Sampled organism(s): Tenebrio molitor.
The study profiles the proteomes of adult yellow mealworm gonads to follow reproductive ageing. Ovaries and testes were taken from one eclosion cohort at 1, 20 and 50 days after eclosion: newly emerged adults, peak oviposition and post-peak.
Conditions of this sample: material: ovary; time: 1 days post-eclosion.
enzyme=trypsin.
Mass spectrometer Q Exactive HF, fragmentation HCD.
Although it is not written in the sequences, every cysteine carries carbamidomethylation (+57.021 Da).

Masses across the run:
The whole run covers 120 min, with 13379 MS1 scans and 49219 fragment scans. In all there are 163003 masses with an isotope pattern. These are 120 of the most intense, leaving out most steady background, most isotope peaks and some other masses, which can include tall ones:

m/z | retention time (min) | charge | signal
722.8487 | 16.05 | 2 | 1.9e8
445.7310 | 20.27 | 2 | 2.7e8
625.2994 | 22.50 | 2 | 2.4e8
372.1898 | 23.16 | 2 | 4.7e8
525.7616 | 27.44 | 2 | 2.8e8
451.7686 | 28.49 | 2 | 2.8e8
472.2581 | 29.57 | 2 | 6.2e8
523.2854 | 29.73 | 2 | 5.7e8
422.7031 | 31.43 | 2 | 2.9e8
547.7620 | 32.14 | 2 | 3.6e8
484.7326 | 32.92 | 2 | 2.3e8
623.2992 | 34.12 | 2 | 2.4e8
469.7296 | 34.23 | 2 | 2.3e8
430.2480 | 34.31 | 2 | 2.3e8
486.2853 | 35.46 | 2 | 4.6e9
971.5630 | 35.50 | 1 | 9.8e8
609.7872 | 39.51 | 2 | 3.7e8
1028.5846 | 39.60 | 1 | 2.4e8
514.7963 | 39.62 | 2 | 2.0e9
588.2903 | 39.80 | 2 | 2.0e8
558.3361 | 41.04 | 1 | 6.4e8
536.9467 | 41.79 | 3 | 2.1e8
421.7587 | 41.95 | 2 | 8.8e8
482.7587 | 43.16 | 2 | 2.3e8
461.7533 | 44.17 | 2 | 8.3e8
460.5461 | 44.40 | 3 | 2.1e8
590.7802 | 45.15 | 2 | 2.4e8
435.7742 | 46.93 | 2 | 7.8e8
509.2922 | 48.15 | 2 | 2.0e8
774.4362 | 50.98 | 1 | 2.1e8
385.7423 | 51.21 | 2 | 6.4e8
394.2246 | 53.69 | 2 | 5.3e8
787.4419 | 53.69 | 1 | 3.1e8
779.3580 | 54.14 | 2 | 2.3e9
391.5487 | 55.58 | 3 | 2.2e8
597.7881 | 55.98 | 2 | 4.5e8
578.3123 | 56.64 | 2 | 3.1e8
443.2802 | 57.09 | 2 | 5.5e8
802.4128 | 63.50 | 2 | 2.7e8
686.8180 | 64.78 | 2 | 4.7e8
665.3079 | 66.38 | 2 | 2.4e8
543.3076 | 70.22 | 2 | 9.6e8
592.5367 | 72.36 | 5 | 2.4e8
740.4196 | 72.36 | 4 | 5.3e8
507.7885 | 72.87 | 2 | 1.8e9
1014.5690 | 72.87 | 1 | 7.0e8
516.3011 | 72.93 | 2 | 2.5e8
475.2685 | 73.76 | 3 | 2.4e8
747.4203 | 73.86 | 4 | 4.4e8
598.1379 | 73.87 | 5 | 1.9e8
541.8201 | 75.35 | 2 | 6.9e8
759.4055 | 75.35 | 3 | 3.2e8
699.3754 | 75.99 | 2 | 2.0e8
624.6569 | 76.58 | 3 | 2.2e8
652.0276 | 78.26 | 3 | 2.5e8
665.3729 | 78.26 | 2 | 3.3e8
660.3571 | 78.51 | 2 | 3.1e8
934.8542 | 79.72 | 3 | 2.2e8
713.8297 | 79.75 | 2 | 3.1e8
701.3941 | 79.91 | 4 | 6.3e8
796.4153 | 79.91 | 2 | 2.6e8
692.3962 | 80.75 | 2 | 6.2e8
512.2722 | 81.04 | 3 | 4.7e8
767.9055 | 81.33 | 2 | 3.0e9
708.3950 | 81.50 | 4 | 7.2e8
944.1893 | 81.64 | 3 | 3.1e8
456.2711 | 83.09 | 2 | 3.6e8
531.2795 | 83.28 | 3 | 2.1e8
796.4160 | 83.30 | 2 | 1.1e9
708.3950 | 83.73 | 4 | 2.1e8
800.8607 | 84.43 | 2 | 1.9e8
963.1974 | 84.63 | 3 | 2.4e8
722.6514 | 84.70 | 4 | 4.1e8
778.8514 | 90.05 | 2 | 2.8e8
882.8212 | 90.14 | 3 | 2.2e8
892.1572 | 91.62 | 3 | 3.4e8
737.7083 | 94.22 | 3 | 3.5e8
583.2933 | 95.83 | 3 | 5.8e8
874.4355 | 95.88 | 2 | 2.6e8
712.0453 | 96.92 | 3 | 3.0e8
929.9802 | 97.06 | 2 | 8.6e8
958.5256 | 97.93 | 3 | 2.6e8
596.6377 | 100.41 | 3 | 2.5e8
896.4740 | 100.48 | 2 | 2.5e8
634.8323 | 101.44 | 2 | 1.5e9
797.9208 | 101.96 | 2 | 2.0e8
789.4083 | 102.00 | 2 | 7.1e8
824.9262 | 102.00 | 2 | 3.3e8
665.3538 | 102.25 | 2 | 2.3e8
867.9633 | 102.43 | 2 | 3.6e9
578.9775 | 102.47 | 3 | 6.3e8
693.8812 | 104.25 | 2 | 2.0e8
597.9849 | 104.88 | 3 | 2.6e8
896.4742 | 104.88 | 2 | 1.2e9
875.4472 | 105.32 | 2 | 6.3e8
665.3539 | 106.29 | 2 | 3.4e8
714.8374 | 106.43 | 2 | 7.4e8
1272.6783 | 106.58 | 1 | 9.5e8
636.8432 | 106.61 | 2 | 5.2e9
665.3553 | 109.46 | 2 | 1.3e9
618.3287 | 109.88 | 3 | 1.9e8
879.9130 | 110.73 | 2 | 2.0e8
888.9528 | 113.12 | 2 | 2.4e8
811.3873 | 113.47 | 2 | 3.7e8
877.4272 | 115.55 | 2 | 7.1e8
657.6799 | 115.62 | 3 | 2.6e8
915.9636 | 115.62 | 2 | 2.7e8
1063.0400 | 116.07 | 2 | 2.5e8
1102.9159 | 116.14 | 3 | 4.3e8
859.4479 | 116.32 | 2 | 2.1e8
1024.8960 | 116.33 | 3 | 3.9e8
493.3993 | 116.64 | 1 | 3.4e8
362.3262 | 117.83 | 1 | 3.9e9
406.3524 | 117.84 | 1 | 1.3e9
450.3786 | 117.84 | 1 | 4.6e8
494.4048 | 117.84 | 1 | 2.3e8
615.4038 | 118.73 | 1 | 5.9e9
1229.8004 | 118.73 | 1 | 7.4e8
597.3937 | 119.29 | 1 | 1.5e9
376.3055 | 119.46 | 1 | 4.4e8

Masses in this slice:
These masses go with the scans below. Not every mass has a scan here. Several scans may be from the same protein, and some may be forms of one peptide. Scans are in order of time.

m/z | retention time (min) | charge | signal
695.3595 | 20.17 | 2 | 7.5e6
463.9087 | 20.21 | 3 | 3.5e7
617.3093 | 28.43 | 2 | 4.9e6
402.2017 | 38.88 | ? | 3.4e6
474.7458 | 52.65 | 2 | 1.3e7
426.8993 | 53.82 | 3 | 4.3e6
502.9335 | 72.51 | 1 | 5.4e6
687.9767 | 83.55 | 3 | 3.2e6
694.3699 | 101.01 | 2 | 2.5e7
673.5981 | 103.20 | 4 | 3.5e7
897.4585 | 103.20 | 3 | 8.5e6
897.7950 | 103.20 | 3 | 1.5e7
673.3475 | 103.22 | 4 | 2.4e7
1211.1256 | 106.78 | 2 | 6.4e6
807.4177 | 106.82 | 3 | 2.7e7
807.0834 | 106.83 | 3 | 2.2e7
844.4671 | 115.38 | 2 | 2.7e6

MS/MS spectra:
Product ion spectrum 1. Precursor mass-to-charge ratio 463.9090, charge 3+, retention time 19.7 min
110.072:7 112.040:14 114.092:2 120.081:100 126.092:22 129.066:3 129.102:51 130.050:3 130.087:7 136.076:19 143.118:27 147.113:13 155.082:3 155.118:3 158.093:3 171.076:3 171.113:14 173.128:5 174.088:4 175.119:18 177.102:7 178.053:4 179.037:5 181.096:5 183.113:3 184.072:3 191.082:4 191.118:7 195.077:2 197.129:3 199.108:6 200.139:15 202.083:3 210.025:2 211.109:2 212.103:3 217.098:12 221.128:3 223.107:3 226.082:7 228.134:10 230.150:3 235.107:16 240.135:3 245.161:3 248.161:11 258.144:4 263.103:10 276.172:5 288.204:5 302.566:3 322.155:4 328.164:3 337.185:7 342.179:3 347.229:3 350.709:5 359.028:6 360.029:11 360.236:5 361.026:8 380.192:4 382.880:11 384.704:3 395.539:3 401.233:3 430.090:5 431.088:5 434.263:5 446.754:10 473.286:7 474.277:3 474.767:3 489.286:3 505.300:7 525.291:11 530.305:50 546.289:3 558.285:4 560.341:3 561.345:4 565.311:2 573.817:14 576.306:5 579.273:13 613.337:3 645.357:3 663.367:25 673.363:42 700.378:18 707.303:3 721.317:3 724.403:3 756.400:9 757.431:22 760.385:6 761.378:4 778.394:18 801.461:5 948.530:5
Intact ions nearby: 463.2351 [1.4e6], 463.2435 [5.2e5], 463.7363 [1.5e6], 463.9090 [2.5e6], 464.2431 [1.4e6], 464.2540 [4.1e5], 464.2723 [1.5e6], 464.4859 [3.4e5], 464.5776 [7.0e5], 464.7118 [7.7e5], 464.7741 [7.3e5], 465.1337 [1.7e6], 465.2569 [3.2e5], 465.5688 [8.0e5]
Peak identities: y1 = 175.119; y3 = 360.236; y5 = 576.306; y6 = 673.363; y6++ = 337.185; y7 = 801.461; y7++ = 401.233; y8 = 948.530; y8++ = 474.767; y9++ = 525.291; y10++ = 573.817; y10+++ = 382.880; b1 = 130.050; y1-NH3 = 158.093; b2-H2O = 226.082; imm(F) = 120.081
Potential peptides:
* [Acetyl]-SNPTFKPSEGKR, 99%

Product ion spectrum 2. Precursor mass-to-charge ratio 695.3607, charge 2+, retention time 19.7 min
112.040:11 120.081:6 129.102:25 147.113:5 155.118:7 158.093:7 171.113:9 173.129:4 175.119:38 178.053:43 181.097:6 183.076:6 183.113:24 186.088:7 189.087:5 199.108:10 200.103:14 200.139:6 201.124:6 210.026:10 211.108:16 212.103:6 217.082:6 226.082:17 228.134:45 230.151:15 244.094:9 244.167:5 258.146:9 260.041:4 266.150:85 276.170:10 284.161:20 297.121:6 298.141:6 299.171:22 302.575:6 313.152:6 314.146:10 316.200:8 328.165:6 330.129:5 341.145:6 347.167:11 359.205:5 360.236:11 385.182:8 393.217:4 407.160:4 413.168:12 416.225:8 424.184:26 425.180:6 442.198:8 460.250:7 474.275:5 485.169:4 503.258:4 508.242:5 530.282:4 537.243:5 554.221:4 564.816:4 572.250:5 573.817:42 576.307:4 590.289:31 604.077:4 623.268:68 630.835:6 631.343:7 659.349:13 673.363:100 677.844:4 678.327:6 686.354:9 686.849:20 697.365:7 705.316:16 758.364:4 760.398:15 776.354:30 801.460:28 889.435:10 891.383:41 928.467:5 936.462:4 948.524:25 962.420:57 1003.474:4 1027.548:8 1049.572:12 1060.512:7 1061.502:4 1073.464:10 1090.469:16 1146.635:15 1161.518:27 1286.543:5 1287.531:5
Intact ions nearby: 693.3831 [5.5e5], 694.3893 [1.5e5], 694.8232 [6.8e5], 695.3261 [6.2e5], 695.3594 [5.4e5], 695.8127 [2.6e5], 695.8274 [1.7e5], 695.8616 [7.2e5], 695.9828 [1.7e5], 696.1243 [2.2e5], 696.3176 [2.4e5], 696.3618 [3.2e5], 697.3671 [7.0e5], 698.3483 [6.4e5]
Same neutral mass as scan 1, in a different charge state and at about the same time. Recurring here: scan 1's y1, y3, y5, y6, y7, y8 and y10++.
Peak identities: y1 = 175.119; y3 = 360.236; y5 = 576.307; y6 = 673.363; y7 = 801.460; y8 = 948.524; y9 = 1049.572; y10 = 1146.635; y10++ = 573.817; y11++ = 630.835; b2 = 244.094; b3 = 341.145; b4 = 442.198; y1-NH3 = 158.093; y10-H2O++ = 564.816; b2-H2O = 226.082; b4-H2O = 424.184; a3 = 313.152; prec-H2O++ = 686.354; prec-NH3++ = 686.849; imm(F) = 120.081
Potential peptides:
* [Acetyl]-SNPTFKPSEGKR, 99%
Probably co-isolated: INAQADADSSGPSR/2 at m/z 694.82, with b2 = 228.134; b3 = 299.171; y3 = 359.205; y4 = 416.225; y5 = 503.258; y6 = 590.289; y7 = 705.316; y8 = 776.354; y9 = 891.383; y10 = 962.420; y12 = 1161.518

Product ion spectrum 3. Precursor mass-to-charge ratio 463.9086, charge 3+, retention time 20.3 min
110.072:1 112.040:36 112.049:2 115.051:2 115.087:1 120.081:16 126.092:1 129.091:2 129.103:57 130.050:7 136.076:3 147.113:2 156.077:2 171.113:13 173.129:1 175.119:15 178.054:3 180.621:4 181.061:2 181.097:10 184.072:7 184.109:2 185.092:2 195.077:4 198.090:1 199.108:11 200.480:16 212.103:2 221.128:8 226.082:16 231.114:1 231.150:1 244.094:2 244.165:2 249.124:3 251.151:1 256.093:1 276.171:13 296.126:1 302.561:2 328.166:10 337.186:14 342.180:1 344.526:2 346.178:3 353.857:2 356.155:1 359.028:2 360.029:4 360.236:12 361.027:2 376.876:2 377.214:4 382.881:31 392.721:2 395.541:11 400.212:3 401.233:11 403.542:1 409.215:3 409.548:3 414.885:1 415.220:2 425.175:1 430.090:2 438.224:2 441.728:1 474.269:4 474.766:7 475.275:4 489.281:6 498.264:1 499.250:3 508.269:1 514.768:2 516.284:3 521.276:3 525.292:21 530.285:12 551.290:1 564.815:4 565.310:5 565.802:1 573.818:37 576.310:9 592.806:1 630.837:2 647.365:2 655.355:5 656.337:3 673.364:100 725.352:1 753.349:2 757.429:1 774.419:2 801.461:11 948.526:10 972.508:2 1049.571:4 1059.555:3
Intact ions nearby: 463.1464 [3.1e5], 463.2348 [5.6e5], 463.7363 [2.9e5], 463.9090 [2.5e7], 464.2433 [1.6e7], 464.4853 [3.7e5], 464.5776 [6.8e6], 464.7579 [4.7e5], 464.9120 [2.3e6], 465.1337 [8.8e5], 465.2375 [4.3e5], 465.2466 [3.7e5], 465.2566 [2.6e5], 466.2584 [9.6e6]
Same precursor as scan 1. Recurring here: scan 1's y6++, y7, y7++, y8, y8++, y9++, y10++ and y10+++.
Peak identities: y1 = 175.119; y3 = 360.236; y3++ = 180.621; y4 = 489.281; y5 = 576.310; y6 = 673.364; y6++ = 337.186; y7 = 801.461; y7++ = 401.233; y8 = 948.526; y8++ = 474.766; y9 = 1049.571; y9++ = 525.292; y10++ = 573.818; y10+++ = 382.881; y11++ = 630.837; b1 = 130.050; b2 = 244.094; y6-H2O = 655.355; y6-NH3 = 656.337; y7-NH3++ = 392.721; y9-H2O++ = 516.284; y10-H2O++ = 564.815; y10-NH3++ = 565.310; b2-H2O = 226.082; internal-PT-CO = 171.113; internal-PT-H2O = 181.097; internal-NP-CO = 184.109; internal-PS = 185.092; internal-PT = 199.108; internal-NP = 212.103; internal-TF-CO = 221.128; internal-TF-H2O = 231.114; internal-TF = 249.124; internal-FK = 276.171; internal-PTF-H2O = 328.166; internal-PTF = 346.178; internal-PTFK = 474.269; internal-PSEGK = 499.250; imm(F) = 120.081
Potential peptides:
* [Acetyl]-SNPTFKPSEGKR, 99%

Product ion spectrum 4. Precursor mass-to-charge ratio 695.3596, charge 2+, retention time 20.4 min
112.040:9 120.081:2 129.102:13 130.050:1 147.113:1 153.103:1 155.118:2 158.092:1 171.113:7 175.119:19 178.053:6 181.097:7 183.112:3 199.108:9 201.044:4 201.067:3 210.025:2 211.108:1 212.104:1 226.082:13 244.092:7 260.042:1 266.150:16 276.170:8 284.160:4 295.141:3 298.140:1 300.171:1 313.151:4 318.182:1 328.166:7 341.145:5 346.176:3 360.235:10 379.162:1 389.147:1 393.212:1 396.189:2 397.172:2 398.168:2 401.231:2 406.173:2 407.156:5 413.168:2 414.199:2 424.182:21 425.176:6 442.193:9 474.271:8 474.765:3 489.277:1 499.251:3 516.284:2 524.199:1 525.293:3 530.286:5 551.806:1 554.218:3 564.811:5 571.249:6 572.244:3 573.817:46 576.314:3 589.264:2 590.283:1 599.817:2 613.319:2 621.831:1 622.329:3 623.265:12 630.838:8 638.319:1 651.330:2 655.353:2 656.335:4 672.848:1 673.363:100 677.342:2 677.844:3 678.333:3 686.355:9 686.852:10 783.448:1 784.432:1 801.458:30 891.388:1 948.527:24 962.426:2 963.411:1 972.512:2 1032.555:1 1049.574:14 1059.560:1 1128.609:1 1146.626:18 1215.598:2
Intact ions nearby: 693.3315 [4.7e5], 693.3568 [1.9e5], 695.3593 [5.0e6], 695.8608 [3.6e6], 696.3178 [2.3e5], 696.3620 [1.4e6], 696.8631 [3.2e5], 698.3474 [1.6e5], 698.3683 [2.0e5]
Same neutral mass as scan 1, at another charge. Recurring here: that scan's y5, y6, y7, y7++, y8, y8++, y9++ and y10++.
Peak identities: y1 = 175.119; y3 = 360.235; y4 = 489.277; y5 = 576.314; y6 = 673.363; y7 = 801.458; y7++ = 401.231; y8 = 948.527; y8++ = 474.765; y9 = 1049.574; y9++ = 525.293; y10 = 1146.626; y10++ = 573.817; y11++ = 630.838; b1 = 130.050; b2 = 244.092; b3 = 341.145; b4 = 442.193; b5 = 589.264; b11 = 1215.598; y1-NH3 = 158.092; y6-H2O = 655.353; y6-NH3 = 656.335; y7-H2O = 783.448; y7-NH3 = 784.432; y9-NH3 = 1032.555; y9-H2O++ = 516.284; y10-H2O = 1128.609; y10-H2O++ = 564.811; y11-H2O++ = 621.831; y11-NH3++ = 622.329; b2-H2O = 226.082; b4-H2O = 424.182; b5-H2O = 571.249; a3 = 313.151; a4 = 414.199; prec-H2O++ = 686.355; prec-NH3++ = 686.852; internal-PT-CO = 171.113; internal-PT-H2O = 181.097; internal-PT = 199.108; internal-NP = 212.104; internal-FK = 276.170; internal-PTF-H2O = 328.166; internal-PTF = 346.176; internal-PTFK = 474.271; internal-PSEGK = 499.251; imm(F) = 120.081
Potential peptides:
* [Acetyl]-SNPTFKPSEGKR, 99%

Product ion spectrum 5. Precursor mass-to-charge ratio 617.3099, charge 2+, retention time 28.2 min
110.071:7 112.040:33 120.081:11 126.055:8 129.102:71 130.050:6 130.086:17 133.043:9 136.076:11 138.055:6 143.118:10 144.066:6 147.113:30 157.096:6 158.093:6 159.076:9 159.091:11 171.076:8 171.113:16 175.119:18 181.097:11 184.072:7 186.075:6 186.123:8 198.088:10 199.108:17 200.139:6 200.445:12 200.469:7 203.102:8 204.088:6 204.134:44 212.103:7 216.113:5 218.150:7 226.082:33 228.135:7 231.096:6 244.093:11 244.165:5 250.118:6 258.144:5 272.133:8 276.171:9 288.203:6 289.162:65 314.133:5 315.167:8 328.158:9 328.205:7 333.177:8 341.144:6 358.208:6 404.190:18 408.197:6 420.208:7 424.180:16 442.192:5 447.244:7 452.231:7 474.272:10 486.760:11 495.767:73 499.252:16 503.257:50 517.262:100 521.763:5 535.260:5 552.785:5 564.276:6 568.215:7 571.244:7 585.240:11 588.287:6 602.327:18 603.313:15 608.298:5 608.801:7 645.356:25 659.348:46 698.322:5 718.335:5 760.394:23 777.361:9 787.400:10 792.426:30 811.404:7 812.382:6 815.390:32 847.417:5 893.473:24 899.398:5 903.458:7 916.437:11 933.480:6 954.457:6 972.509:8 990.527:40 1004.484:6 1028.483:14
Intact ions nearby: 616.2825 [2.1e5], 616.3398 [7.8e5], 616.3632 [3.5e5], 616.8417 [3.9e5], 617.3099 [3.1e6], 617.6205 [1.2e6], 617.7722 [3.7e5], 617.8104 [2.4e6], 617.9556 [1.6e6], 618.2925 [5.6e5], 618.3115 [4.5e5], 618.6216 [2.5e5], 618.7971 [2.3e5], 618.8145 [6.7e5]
Relative to scan 3, the neutral mass is about 156.10 Da lighter. Shared peaks include that scan's b1 and b2. Shifted by that mass: that scan's y3 to 204.134 (y2 here), y4 to 333.177 (y3 here), y5 to 420.208 (y4 here), y6 to 517.262 (y5 here), y7 to 645.356 (y6 here).
Peak identities: y1 = 147.113; y2 = 204.134; y3 = 333.177; y4 = 420.208; y5 = 517.262; y6 = 645.356; y7 = 792.426; y8 = 893.473; y8++ = 447.244; y9 = 990.527; y9++ = 495.767; y10++ = 552.785; b1 = 130.050; b2 = 244.093; b3 = 341.144; b4 = 442.192; y1-H2O = 129.102; y1-NH3 = 130.086; y2-H2O = 186.123; y3-H2O = 315.167; y5-H2O = 499.252; y9-H2O = 972.509; y9-H2O++ = 486.760; b2-H2O = 226.082; b4-H2O = 424.180; prec-H2O++ = 608.298; prec-NH3++ = 608.801; internal-PSE = 314.133; internal-PTFK = 474.272; imm(F) = 120.081
Potential peptides:
* [Acetyl]-SNPTFKPSEGK, 99%

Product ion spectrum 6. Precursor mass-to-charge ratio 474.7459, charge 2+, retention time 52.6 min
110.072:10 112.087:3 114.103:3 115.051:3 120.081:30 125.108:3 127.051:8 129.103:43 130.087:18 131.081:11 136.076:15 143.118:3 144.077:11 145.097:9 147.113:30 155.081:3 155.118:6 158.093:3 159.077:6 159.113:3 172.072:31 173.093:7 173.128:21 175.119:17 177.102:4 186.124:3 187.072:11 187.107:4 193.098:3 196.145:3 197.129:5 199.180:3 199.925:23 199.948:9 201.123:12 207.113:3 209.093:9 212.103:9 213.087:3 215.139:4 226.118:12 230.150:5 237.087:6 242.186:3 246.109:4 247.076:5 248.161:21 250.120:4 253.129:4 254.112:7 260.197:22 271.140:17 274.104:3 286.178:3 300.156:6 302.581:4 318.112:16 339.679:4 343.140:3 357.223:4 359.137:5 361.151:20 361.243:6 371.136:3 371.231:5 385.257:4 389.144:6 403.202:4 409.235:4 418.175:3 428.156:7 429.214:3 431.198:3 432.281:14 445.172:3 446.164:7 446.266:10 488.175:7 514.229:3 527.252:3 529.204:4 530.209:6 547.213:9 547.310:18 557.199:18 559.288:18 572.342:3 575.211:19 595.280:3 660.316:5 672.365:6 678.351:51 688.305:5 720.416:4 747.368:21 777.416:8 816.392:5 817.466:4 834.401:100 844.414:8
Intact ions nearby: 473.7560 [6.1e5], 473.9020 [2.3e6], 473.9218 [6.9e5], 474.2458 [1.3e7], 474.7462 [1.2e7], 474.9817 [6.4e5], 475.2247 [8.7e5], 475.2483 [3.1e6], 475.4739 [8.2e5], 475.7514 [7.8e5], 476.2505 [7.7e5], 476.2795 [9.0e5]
Peak identities: y1 = 147.113; y2 = 248.161; y3 = 361.243; y4 = 432.281; y5 = 547.310; y6 = 678.351; y6++ = 339.679; y7 = 777.416; b2 = 172.072; b3 = 271.140; y1-H2O = 129.103; y1-NH3 = 130.087; y2-H2O = 230.150; b3-H2O = 253.129; b3-NH3 = 254.112; a2 = 144.077; internal-ALT = 286.178; internal-DAL = 300.156; internal-MDA = 318.112; internal-MDAL = 431.198
Potential peptides:
* NGVMDALTK, 99%

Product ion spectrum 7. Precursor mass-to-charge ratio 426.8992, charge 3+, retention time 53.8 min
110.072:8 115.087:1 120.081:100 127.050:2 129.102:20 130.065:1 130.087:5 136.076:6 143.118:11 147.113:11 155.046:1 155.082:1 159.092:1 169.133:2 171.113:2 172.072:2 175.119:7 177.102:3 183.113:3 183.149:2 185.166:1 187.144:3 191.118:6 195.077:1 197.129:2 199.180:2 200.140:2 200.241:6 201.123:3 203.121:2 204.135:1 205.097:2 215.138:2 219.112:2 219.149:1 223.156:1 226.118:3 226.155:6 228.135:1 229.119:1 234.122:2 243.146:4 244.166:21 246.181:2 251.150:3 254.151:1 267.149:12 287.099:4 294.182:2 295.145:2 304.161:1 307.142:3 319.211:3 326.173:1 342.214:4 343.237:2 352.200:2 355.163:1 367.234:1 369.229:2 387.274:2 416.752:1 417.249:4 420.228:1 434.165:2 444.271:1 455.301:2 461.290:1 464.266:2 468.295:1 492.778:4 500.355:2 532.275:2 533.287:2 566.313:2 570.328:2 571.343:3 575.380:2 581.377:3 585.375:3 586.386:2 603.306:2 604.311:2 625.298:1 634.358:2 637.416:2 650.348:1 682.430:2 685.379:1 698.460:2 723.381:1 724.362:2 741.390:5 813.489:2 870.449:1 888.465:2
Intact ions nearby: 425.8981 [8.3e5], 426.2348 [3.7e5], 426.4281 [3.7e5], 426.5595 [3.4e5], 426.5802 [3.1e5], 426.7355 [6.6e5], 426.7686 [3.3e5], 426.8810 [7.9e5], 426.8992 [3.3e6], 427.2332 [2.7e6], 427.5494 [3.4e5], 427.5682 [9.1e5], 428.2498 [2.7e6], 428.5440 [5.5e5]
Peak identities: y1 = 147.113; y2 = 244.166; y3 = 343.237; y5 = 585.375; y6 = 698.460; y7 = 813.489; y8++ = 464.266; y9++ = 492.778; y10++ = 566.313; b2 = 295.145; y1-H2O = 129.102; y1-NH3 = 130.087; y2-H2O = 226.155; a2 = 267.149; internal-VP-CO = 169.133; internal-GN = 172.072; internal-FG-CO = 177.102; internal-VP = 197.129; internal-IN-CO = 200.140; internal-DI-CO = 201.123; internal-FG = 205.097; internal-IN = 228.135; internal-DI = 229.119; internal-NK = 243.146; internal-GND = 287.099; internal-NKV = 342.214; internal-FGND = 434.165; internal-INKV = 455.301; imm(F) = 120.081
Potential peptides:
* FFGNDINKVPK, 99%

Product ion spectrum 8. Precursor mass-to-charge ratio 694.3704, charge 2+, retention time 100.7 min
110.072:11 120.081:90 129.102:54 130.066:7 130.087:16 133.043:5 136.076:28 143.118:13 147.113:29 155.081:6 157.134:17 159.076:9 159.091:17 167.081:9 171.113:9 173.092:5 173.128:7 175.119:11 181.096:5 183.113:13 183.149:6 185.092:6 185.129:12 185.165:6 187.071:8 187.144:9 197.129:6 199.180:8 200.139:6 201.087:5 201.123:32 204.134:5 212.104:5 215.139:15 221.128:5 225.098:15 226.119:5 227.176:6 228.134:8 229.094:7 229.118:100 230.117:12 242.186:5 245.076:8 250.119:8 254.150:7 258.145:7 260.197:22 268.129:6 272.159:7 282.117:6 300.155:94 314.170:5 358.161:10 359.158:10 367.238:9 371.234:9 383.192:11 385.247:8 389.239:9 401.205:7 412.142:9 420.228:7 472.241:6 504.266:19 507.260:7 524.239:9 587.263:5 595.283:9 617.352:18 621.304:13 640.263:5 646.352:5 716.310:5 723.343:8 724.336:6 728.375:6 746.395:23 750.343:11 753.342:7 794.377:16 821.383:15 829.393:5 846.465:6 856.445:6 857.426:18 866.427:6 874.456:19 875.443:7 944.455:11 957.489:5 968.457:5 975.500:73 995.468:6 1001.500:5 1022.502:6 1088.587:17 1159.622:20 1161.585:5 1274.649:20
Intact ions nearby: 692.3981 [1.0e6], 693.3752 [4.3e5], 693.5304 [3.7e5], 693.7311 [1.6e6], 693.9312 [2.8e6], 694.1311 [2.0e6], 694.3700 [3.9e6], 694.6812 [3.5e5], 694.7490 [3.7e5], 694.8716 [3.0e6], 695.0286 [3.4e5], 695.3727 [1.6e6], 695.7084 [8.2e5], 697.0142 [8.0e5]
Peak identities: y1 = 147.113; y2 = 260.197; y3 = 389.239; y4 = 504.266; y5 = 617.352; y6 = 746.395; y7 = 874.456; y8 = 975.500; y9 = 1088.587; y10 = 1159.622; y11 = 1274.649; b2 = 229.118; b3 = 300.155; y1-H2O = 129.102; y1-NH3 = 130.087; y2-H2O = 242.186; y3-H2O = 371.234; y7-H2O = 856.445; y7-NH3 = 857.426; y8-H2O = 957.489; a2 = 201.123; a3 = 272.159; internal-AL-CO = 157.134; internal-DA-CO = 159.076; internal-AL = 185.129; internal-DA = 187.071; internal-LT-CO = 187.144; internal-LT-H2O = 197.129; internal-LT = 215.139; internal-DE = 245.076; internal-ELD = 358.161; internal-TQE = 359.158; internal-DALT = 401.205; internal-LTQE = 472.241
Potential peptides:
* IDALTQELDELK, 99%

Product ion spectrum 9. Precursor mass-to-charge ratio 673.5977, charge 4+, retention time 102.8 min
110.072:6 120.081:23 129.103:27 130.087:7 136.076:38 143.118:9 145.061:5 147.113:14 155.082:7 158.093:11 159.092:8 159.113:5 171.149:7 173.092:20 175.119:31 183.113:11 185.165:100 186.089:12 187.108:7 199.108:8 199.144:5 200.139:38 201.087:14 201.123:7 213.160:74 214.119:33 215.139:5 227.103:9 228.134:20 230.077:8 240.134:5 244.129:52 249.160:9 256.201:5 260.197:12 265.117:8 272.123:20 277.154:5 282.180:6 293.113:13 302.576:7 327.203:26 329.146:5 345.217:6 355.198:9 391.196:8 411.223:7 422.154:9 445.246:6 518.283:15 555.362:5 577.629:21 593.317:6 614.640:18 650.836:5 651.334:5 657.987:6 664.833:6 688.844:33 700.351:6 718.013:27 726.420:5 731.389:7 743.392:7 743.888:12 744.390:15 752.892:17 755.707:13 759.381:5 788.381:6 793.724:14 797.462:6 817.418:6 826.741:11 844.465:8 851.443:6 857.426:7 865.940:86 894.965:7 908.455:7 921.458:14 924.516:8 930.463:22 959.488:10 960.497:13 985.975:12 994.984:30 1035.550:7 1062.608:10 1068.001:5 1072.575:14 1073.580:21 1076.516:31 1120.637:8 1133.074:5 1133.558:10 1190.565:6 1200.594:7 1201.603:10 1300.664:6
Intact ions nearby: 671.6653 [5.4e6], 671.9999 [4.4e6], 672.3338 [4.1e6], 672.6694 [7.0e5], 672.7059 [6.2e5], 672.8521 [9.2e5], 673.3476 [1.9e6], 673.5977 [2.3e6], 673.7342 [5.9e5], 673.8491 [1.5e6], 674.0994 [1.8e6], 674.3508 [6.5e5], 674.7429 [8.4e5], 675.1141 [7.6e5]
Peak identities: y1 = 175.119; y6 = 851.443; y8 = 1035.550; y8++ = 518.283; y11++ = 688.844; y12++ = 752.892; y13++ = 817.418; y14++ = 865.940; y14+++ = 577.629; y15++ = 930.463; y16++ = 994.984; y17++ = 1076.516; y17+++ = 718.013; y18+++ = 755.707; y19+++ = 793.724; y20+++ = 826.741; b2 = 213.160; b8 = 960.497; y1-NH3 = 158.093; y9-NH3 = 1133.558; y12-H2O++ = 743.888; y14-NH3++ = 857.426; y15-H2O++ = 921.458; y16-H2O++ = 985.975; y17-NH3++ = 1068.001; a2 = 185.165; internal-EP-CO = 199.108; internal-NL-CO = 200.139; internal-VN = 214.119; internal-EP = 227.103; internal-NL = 228.134; internal-LY-CO = 249.160; internal-YE-CO = 265.117; internal-LY = 277.154; internal-YE = 293.113; internal-LVN = 327.203; internal-PEK = 355.198; internal-NLY = 391.196; internal-YEE = 422.154; imm(Y) = 136.076; y12-H2O++ iso1 = 744.390
Potential peptides:
* VLVNLYEEPEKPEDALEYIRDR at M+1, 98%

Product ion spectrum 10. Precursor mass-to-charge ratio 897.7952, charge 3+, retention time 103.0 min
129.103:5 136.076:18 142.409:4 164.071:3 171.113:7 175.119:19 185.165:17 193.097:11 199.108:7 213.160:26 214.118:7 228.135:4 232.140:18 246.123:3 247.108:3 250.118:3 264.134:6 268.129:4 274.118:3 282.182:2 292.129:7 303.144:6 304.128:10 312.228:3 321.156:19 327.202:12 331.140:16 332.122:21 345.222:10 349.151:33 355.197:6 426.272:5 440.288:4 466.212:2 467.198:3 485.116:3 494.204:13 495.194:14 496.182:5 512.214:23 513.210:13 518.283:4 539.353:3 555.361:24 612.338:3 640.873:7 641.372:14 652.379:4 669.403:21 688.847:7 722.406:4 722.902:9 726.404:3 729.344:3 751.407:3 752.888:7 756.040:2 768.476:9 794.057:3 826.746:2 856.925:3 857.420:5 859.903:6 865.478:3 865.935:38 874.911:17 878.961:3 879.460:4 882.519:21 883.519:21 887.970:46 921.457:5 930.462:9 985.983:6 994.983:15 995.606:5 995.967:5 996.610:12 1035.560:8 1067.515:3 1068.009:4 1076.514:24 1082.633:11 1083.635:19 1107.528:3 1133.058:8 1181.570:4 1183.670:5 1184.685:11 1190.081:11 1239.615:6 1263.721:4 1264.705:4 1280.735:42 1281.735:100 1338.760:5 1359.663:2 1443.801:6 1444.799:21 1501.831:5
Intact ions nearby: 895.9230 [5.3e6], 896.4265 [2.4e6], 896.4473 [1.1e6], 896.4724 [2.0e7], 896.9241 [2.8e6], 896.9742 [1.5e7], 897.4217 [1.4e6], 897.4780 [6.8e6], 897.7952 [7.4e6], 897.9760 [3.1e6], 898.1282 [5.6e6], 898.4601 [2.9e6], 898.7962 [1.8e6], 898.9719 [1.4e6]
Peak identities: y1 = 175.119; y8 = 1035.560; y8++ = 518.283; y11++ = 688.847; y12++ = 752.888; y14++ = 865.935; y15++ = 930.462; y16++ = 994.983; y17++ = 1076.514; y18++ = 1133.058; y19++ = 1190.081; y20++ = 1239.615; y20+++ = 826.746; b2 = 213.160; b3 = 312.228; b4 = 426.272; b5 = 539.353; y11-NH3 = 1359.663; y14-H2O++ = 856.925; y14-NH3++ = 857.420; y15-H2O++ = 921.457; y16-H2O++ = 985.983; y17-H2O++ = 1067.515; y17-NH3++ = 1068.009; y19-NH3++ = 1181.570; a2 = 185.165; internal-LVN = 327.202; internal-PEK = 355.197; internal-LVNL = 440.288; imm(Y) = 136.076
Potential peptides:
* VLVNLYEEPEKPEDALEYIRDR at M+1, 99%

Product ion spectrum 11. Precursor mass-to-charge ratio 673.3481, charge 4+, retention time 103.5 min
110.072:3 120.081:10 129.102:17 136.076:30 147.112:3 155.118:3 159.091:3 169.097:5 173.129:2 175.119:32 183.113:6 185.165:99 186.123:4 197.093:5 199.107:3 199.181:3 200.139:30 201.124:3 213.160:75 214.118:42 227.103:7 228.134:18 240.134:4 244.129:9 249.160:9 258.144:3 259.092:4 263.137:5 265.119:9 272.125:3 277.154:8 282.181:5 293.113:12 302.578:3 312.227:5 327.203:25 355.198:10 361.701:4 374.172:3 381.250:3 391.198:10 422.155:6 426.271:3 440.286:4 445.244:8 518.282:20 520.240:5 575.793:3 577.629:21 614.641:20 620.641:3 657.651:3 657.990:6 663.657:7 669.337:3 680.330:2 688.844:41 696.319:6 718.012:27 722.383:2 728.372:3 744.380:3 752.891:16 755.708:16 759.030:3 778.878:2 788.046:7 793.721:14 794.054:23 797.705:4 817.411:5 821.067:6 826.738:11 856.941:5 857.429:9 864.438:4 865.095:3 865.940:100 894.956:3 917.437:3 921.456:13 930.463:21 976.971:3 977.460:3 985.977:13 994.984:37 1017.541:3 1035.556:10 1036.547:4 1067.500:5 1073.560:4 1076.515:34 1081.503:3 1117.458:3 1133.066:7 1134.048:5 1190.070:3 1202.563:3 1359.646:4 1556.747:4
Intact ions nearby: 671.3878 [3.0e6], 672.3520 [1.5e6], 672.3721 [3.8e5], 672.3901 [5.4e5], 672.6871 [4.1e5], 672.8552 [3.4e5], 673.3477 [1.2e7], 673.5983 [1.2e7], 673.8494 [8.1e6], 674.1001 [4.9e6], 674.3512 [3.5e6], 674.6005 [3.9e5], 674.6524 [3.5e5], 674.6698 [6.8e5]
Peak identities: y1 = 175.119; y5++ = 361.701; y8 = 1035.556; y8++ = 518.282; y9++ = 575.793; y11++ = 688.844; y12++ = 752.891; y13++ = 817.411; y14++ = 865.940; y14+++ = 577.629; y15++ = 930.463; y15+++ = 620.641; y16++ = 994.984; y16+++ = 663.657; y17++ = 1076.515; y17+++ = 718.012; y18+++ = 755.708; y19++ = 1190.070; y19+++ = 793.721; y20+++ = 826.738; y21+++ = 864.438; b2 = 213.160; b3 = 312.227; b4 = 426.271; y8-H2O = 1017.541; y11-NH3 = 1359.646; y11-NH3++ = 680.330; y12-NH3++ = 744.380; y14-H2O++ = 856.941; y14-NH3++ = 857.429; y15-H2O++ = 921.456; y16-H2O++ = 985.977; y17-H2O++ = 1067.500; a2 = 185.165; internal-VN-CO = 186.123; internal-EP-CO = 199.107; internal-NL-CO = 200.139; internal-VN = 214.118; internal-EP = 227.103; internal-NL = 228.134; internal-EK-H2O = 240.134; internal-LY-CO = 249.160; internal-EK = 258.144; internal-EE = 259.092; internal-YE-CO = 265.119; internal-LY = 277.154; internal-YE = 293.113; internal-LVN = 327.203; internal-PEK = 355.198; internal-NLY = 391.198; internal-YEE = 422.155; internal-LVNL = 440.286; internal-NLYE = 520.240; internal-PEKPED = 696.319; imm(Y) = 136.076; y19+++ iso1 = 794.054
Potential peptides:
* VLVNLYEEPEKPEDALEYIRDR, 99%

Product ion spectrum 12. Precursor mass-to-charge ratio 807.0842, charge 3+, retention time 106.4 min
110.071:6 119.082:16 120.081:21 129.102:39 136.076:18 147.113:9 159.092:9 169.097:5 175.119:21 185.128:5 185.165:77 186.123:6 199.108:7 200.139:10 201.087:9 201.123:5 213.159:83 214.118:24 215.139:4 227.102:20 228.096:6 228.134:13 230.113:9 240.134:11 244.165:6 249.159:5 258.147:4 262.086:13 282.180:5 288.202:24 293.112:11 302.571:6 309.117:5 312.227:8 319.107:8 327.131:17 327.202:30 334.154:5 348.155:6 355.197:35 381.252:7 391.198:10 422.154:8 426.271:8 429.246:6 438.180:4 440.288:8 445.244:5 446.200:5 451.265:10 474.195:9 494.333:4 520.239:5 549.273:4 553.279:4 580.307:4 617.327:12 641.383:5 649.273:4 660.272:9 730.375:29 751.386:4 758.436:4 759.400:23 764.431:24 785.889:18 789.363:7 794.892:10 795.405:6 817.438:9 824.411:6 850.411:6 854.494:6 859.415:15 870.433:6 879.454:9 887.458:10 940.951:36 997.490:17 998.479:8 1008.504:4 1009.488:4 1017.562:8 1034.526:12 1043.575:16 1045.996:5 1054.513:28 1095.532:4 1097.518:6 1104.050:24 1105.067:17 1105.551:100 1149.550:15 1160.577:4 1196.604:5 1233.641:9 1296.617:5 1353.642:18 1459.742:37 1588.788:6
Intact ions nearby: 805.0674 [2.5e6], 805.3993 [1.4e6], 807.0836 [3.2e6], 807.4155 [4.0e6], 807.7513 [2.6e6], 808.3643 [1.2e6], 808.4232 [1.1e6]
Compared with scan 11, this peptide measures about 271.13 Da lighter. The peaks in common include scan 11's b2, b3, b4 and y1. Moved by the same mass, divided by the ion's charge: scan 11's y8 to 764.431 (y6 here), y11++ to 553.279 (y9++ here), y12++ to 617.327 (y10++ here), y14++ to 730.375 (y12++ here), y15++ to 794.892 (y13++ here).
Peak identities: y1 = 175.119; y2 = 288.202; y3 = 451.265; y4 = 580.307; y6 = 764.431; y7 = 879.454; y8 = 1008.504; y9 = 1105.551; y9++ = 553.279; y10 = 1233.641; y10++ = 617.327; y12 = 1459.742; y12++ = 730.375; y13 = 1588.788; y13++ = 794.892; y14++ = 859.415; y15++ = 940.951; y16++ = 997.490; y17++ = 1054.513; y18++ = 1104.050; y19++ = 1160.577; b2 = 213.159; b3 = 312.227; b4 = 426.271; y13-H2O++ = 785.889; y14-H2O++ = 850.411; y17-NH3++ = 1045.996; y18-NH3++ = 1095.532; a2 = 185.165; internal-AL = 185.128; internal-VN-CO = 186.123; internal-EP-CO = 199.108; internal-NL-CO = 200.139; internal-VN = 214.118; internal-EP = 227.102; internal-NL = 228.134; internal-EK-H2O = 240.134; internal-EK = 258.147; internal-YE = 293.112; internal-LVN = 327.202; internal-PEK = 355.197; internal-NLY = 391.198; internal-YEE = 422.154; internal-LVNL = 440.288; internal-NLYE = 520.239; imm(Y) = 136.076
Potential peptides:
* VLVNLYEEPEKPEDALEYIR, 99%
Probably co-isolated: TCGFDFQGALDDIR/2 at m/z 807.87, with b2 = 262.086; b3 = 319.107; y7 = 759.400; y8 = 887.458; y9 = 1034.526; y10 = 1149.550; y11 = 1296.617; y12 = 1353.642

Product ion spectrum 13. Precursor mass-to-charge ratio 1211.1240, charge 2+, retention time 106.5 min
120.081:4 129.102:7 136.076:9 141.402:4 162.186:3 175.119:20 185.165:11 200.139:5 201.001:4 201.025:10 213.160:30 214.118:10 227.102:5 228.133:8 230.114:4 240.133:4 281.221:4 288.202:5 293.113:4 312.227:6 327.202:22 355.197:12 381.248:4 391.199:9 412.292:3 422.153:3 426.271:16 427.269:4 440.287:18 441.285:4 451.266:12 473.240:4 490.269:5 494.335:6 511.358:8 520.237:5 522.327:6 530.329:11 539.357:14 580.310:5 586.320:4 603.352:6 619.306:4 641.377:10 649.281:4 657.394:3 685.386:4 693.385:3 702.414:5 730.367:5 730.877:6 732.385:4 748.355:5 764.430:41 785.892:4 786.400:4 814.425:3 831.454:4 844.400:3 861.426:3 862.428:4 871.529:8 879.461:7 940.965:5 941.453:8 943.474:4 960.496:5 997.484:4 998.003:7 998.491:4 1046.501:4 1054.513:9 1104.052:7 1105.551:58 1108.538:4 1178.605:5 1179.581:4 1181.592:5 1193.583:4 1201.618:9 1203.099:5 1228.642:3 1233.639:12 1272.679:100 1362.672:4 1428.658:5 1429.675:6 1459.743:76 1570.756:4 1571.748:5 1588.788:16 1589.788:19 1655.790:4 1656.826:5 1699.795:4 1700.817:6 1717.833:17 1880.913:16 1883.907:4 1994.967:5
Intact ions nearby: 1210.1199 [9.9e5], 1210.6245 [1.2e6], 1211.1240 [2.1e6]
Peak identities: y1 = 175.119; y2 = 288.202; y3 = 451.266; y4 = 580.310; y5 = 693.385; y6 = 764.430; y7 = 879.461; y9 = 1105.551; y10 = 1233.639; y11 = 1362.672; y12 = 1459.743; y12++ = 730.367; y13 = 1588.788; y14 = 1717.833; y15 = 1880.913; y15++ = 940.965; y16++ = 997.484; y17++ = 1054.513; y18++ = 1104.052; b2 = 213.160; b3 = 312.227; b4 = 426.271; b5 = 539.357; b6 = 702.414; b7 = 831.454; b8 = 960.496; b14 = 1655.790; y7-NH3 = 862.428; y13-H2O = 1570.756; y13-NH3 = 1571.748; y13-H2O++ = 785.892; y14-H2O = 1699.795; y14-NH3 = 1700.817; b5-NH3 = 522.327; b6-NH3 = 685.386; b7-NH3 = 814.425; b8-NH3 = 943.474; a2 = 185.165; a5 = 511.358; prec-NH3++ = 1201.618; internal-NL-CO = 200.139; internal-VN = 214.118; internal-EP = 227.102; internal-NL = 228.133; internal-YE = 293.113; internal-LVN = 327.202; internal-PEK = 355.197; internal-NLY = 391.199; internal-YEE = 422.153; internal-LVNL = 440.287; internal-VNLY = 490.269; internal-NLYE = 520.237; imm(Y) = 136.076; y13-H2O++ iso1 = 786.400; y13 iso1 = 1589.788
Potential peptides:
* VLVNLYEEPEKPEDALEYIR at M+2, 99%

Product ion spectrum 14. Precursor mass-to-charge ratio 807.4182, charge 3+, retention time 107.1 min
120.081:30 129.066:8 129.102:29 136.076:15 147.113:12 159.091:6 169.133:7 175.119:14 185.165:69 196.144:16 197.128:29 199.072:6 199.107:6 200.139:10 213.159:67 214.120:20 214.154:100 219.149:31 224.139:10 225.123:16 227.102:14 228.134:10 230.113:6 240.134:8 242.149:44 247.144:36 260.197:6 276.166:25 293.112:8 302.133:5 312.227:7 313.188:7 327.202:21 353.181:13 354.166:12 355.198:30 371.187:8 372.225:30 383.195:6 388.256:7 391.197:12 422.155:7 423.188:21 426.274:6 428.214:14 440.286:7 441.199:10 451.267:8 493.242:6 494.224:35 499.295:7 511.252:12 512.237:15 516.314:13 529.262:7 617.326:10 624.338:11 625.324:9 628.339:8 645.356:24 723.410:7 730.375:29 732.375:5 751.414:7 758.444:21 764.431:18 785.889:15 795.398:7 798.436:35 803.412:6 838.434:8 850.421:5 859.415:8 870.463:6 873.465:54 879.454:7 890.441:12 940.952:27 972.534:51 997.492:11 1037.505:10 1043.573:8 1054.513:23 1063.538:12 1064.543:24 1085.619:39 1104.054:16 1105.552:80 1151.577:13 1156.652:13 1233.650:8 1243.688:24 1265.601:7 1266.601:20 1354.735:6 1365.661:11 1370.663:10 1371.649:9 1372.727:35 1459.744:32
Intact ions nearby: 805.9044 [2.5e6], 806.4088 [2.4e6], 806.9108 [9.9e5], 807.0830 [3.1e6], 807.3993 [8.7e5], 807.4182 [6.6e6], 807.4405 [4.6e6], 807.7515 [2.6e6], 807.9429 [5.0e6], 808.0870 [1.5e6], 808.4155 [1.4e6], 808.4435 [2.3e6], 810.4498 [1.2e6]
Peak identities: y1 = 175.119; y3 = 451.267; y6 = 764.431; y7 = 879.454; y9 = 1105.552; y10 = 1233.650; y10++ = 617.326; y12 = 1459.744; y12++ = 730.375; y14++ = 859.415; y15++ = 940.952; y16++ = 997.492; y17++ = 1054.513; y18++ = 1104.054; b2 = 213.159; b3 = 312.227; b4 = 426.274; y13-H2O++ = 785.889; y14-H2O++ = 850.421; y19-H2O++ = 1151.577; a2 = 185.165; internal-LVN = 327.202; internal-PEK = 355.198; internal-NLY = 391.197; internal-YEE = 422.155; internal-LVNL = 440.286; imm(Y) = 136.076
Potential peptides:
* VLVNLYEEPEKPEDALEYIR at M+1, 99%

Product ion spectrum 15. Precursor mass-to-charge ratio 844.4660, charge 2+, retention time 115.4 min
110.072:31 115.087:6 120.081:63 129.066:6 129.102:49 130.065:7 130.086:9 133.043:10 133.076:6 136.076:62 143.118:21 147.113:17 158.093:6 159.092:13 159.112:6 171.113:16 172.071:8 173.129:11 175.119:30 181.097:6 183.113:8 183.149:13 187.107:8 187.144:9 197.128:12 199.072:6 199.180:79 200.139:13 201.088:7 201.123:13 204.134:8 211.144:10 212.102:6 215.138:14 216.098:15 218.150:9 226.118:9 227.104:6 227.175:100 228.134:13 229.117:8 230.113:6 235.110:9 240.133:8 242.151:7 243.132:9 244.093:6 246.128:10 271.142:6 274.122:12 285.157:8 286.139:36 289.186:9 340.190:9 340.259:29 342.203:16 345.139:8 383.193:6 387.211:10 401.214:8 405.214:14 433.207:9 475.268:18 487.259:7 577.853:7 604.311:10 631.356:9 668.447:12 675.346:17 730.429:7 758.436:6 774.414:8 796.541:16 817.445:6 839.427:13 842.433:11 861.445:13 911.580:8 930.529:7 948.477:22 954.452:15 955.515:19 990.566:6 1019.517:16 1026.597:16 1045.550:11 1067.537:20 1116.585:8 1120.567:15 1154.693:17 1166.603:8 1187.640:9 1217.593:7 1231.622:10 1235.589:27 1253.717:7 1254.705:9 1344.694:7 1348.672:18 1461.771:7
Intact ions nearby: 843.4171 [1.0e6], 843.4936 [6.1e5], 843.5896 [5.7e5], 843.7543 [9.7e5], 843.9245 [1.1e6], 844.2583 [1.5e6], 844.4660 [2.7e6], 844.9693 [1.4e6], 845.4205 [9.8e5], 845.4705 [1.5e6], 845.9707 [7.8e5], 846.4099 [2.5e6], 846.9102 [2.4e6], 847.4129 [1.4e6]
Peak identities: y1 = 147.113; y2 = 218.150; y3 = 289.186; y4 = 475.268; y5 = 604.311; y6 = 675.346; y7 = 774.414; y8 = 861.445; y9 = 948.477; y10 = 1019.517; y11 = 1120.567; y12 = 1235.589; y13 = 1348.672; b2 = 227.175; b3 = 340.259; y1-H2O = 129.102; y1-NH3 = 130.086; y2-H2O = 200.139; y2-NH3 = 201.123; a2 = 199.180; internal-ILD = 342.203; imm(W) = 159.092
Potential peptides:
* LIILDTASSVAEWAAK, 99%

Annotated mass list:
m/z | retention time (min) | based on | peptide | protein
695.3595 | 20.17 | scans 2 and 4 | [Acetyl]-SNPTFKPSEGKR | c-Myc-binding protein (A0A8J6LDM2)
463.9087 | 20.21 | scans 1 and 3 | [Acetyl]-SNPTFKPSEGKR | c-Myc-binding protein (A0A8J6LDM2)
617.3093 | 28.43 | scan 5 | [Acetyl]-SNPTFKPSEGK | c-Myc-binding protein (A0A8J6LDM2)
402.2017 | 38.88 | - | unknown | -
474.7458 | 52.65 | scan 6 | NGVMDALTK | c-Myc-binding protein (A0A8J6LDM2)
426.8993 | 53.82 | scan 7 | FFGNDINKVPK | Glucosamine-6-phosphate deaminase (A0A8J6HDR5)
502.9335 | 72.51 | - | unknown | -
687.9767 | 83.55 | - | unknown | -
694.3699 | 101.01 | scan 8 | IDALTQELDELK | c-Myc-binding protein (A0A8J6LDM2)
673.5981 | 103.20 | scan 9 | VLVNLYEEPEKPEDALEYIRDR at M+1 | c-Myc-binding protein (A0A8J6LDM2)
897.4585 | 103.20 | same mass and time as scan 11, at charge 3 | VLVNLYEEPEKPEDALEYIRDR | c-Myc-binding protein (A0A8J6LDM2)
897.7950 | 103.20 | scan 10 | VLVNLYEEPEKPEDALEYIRDR at M+1 | c-Myc-binding protein (A0A8J6LDM2)
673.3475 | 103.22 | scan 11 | VLVNLYEEPEKPEDALEYIRDR | c-Myc-binding protein (A0A8J6LDM2)
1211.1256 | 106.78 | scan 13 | VLVNLYEEPEKPEDALEYIR at M+2 | c-Myc-binding protein (A0A8J6LDM2)
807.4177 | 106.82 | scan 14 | VLVNLYEEPEKPEDALEYIR at M+1 | c-Myc-binding protein (A0A8J6LDM2)
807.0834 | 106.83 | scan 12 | VLVNLYEEPEKPEDALEYIR | c-Myc-binding protein (A0A8J6LDM2)
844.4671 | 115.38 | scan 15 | LIILDTASSVAEWAAK | Glucosamine-6-phosphate deaminase (A0A8J6HDR5)

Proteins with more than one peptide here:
- Scans 1, 2, 3, 4, 5, 6, 8, 9, 10, 11, 12, 13 and 14: 6 peptides of c-Myc-binding protein (GEV33_006364, A0A8J6LDM2). These scans cover residues 2-13, 23-53 and 77-88 of its 141 residues.
- Scans 7 and 15: 2 peptides of Glucosamine-6-phosphate deaminase (GEV33_010198, A0A8J6HDR5). These scans cover residues 3-18 and 173-183 of its 4762 residues.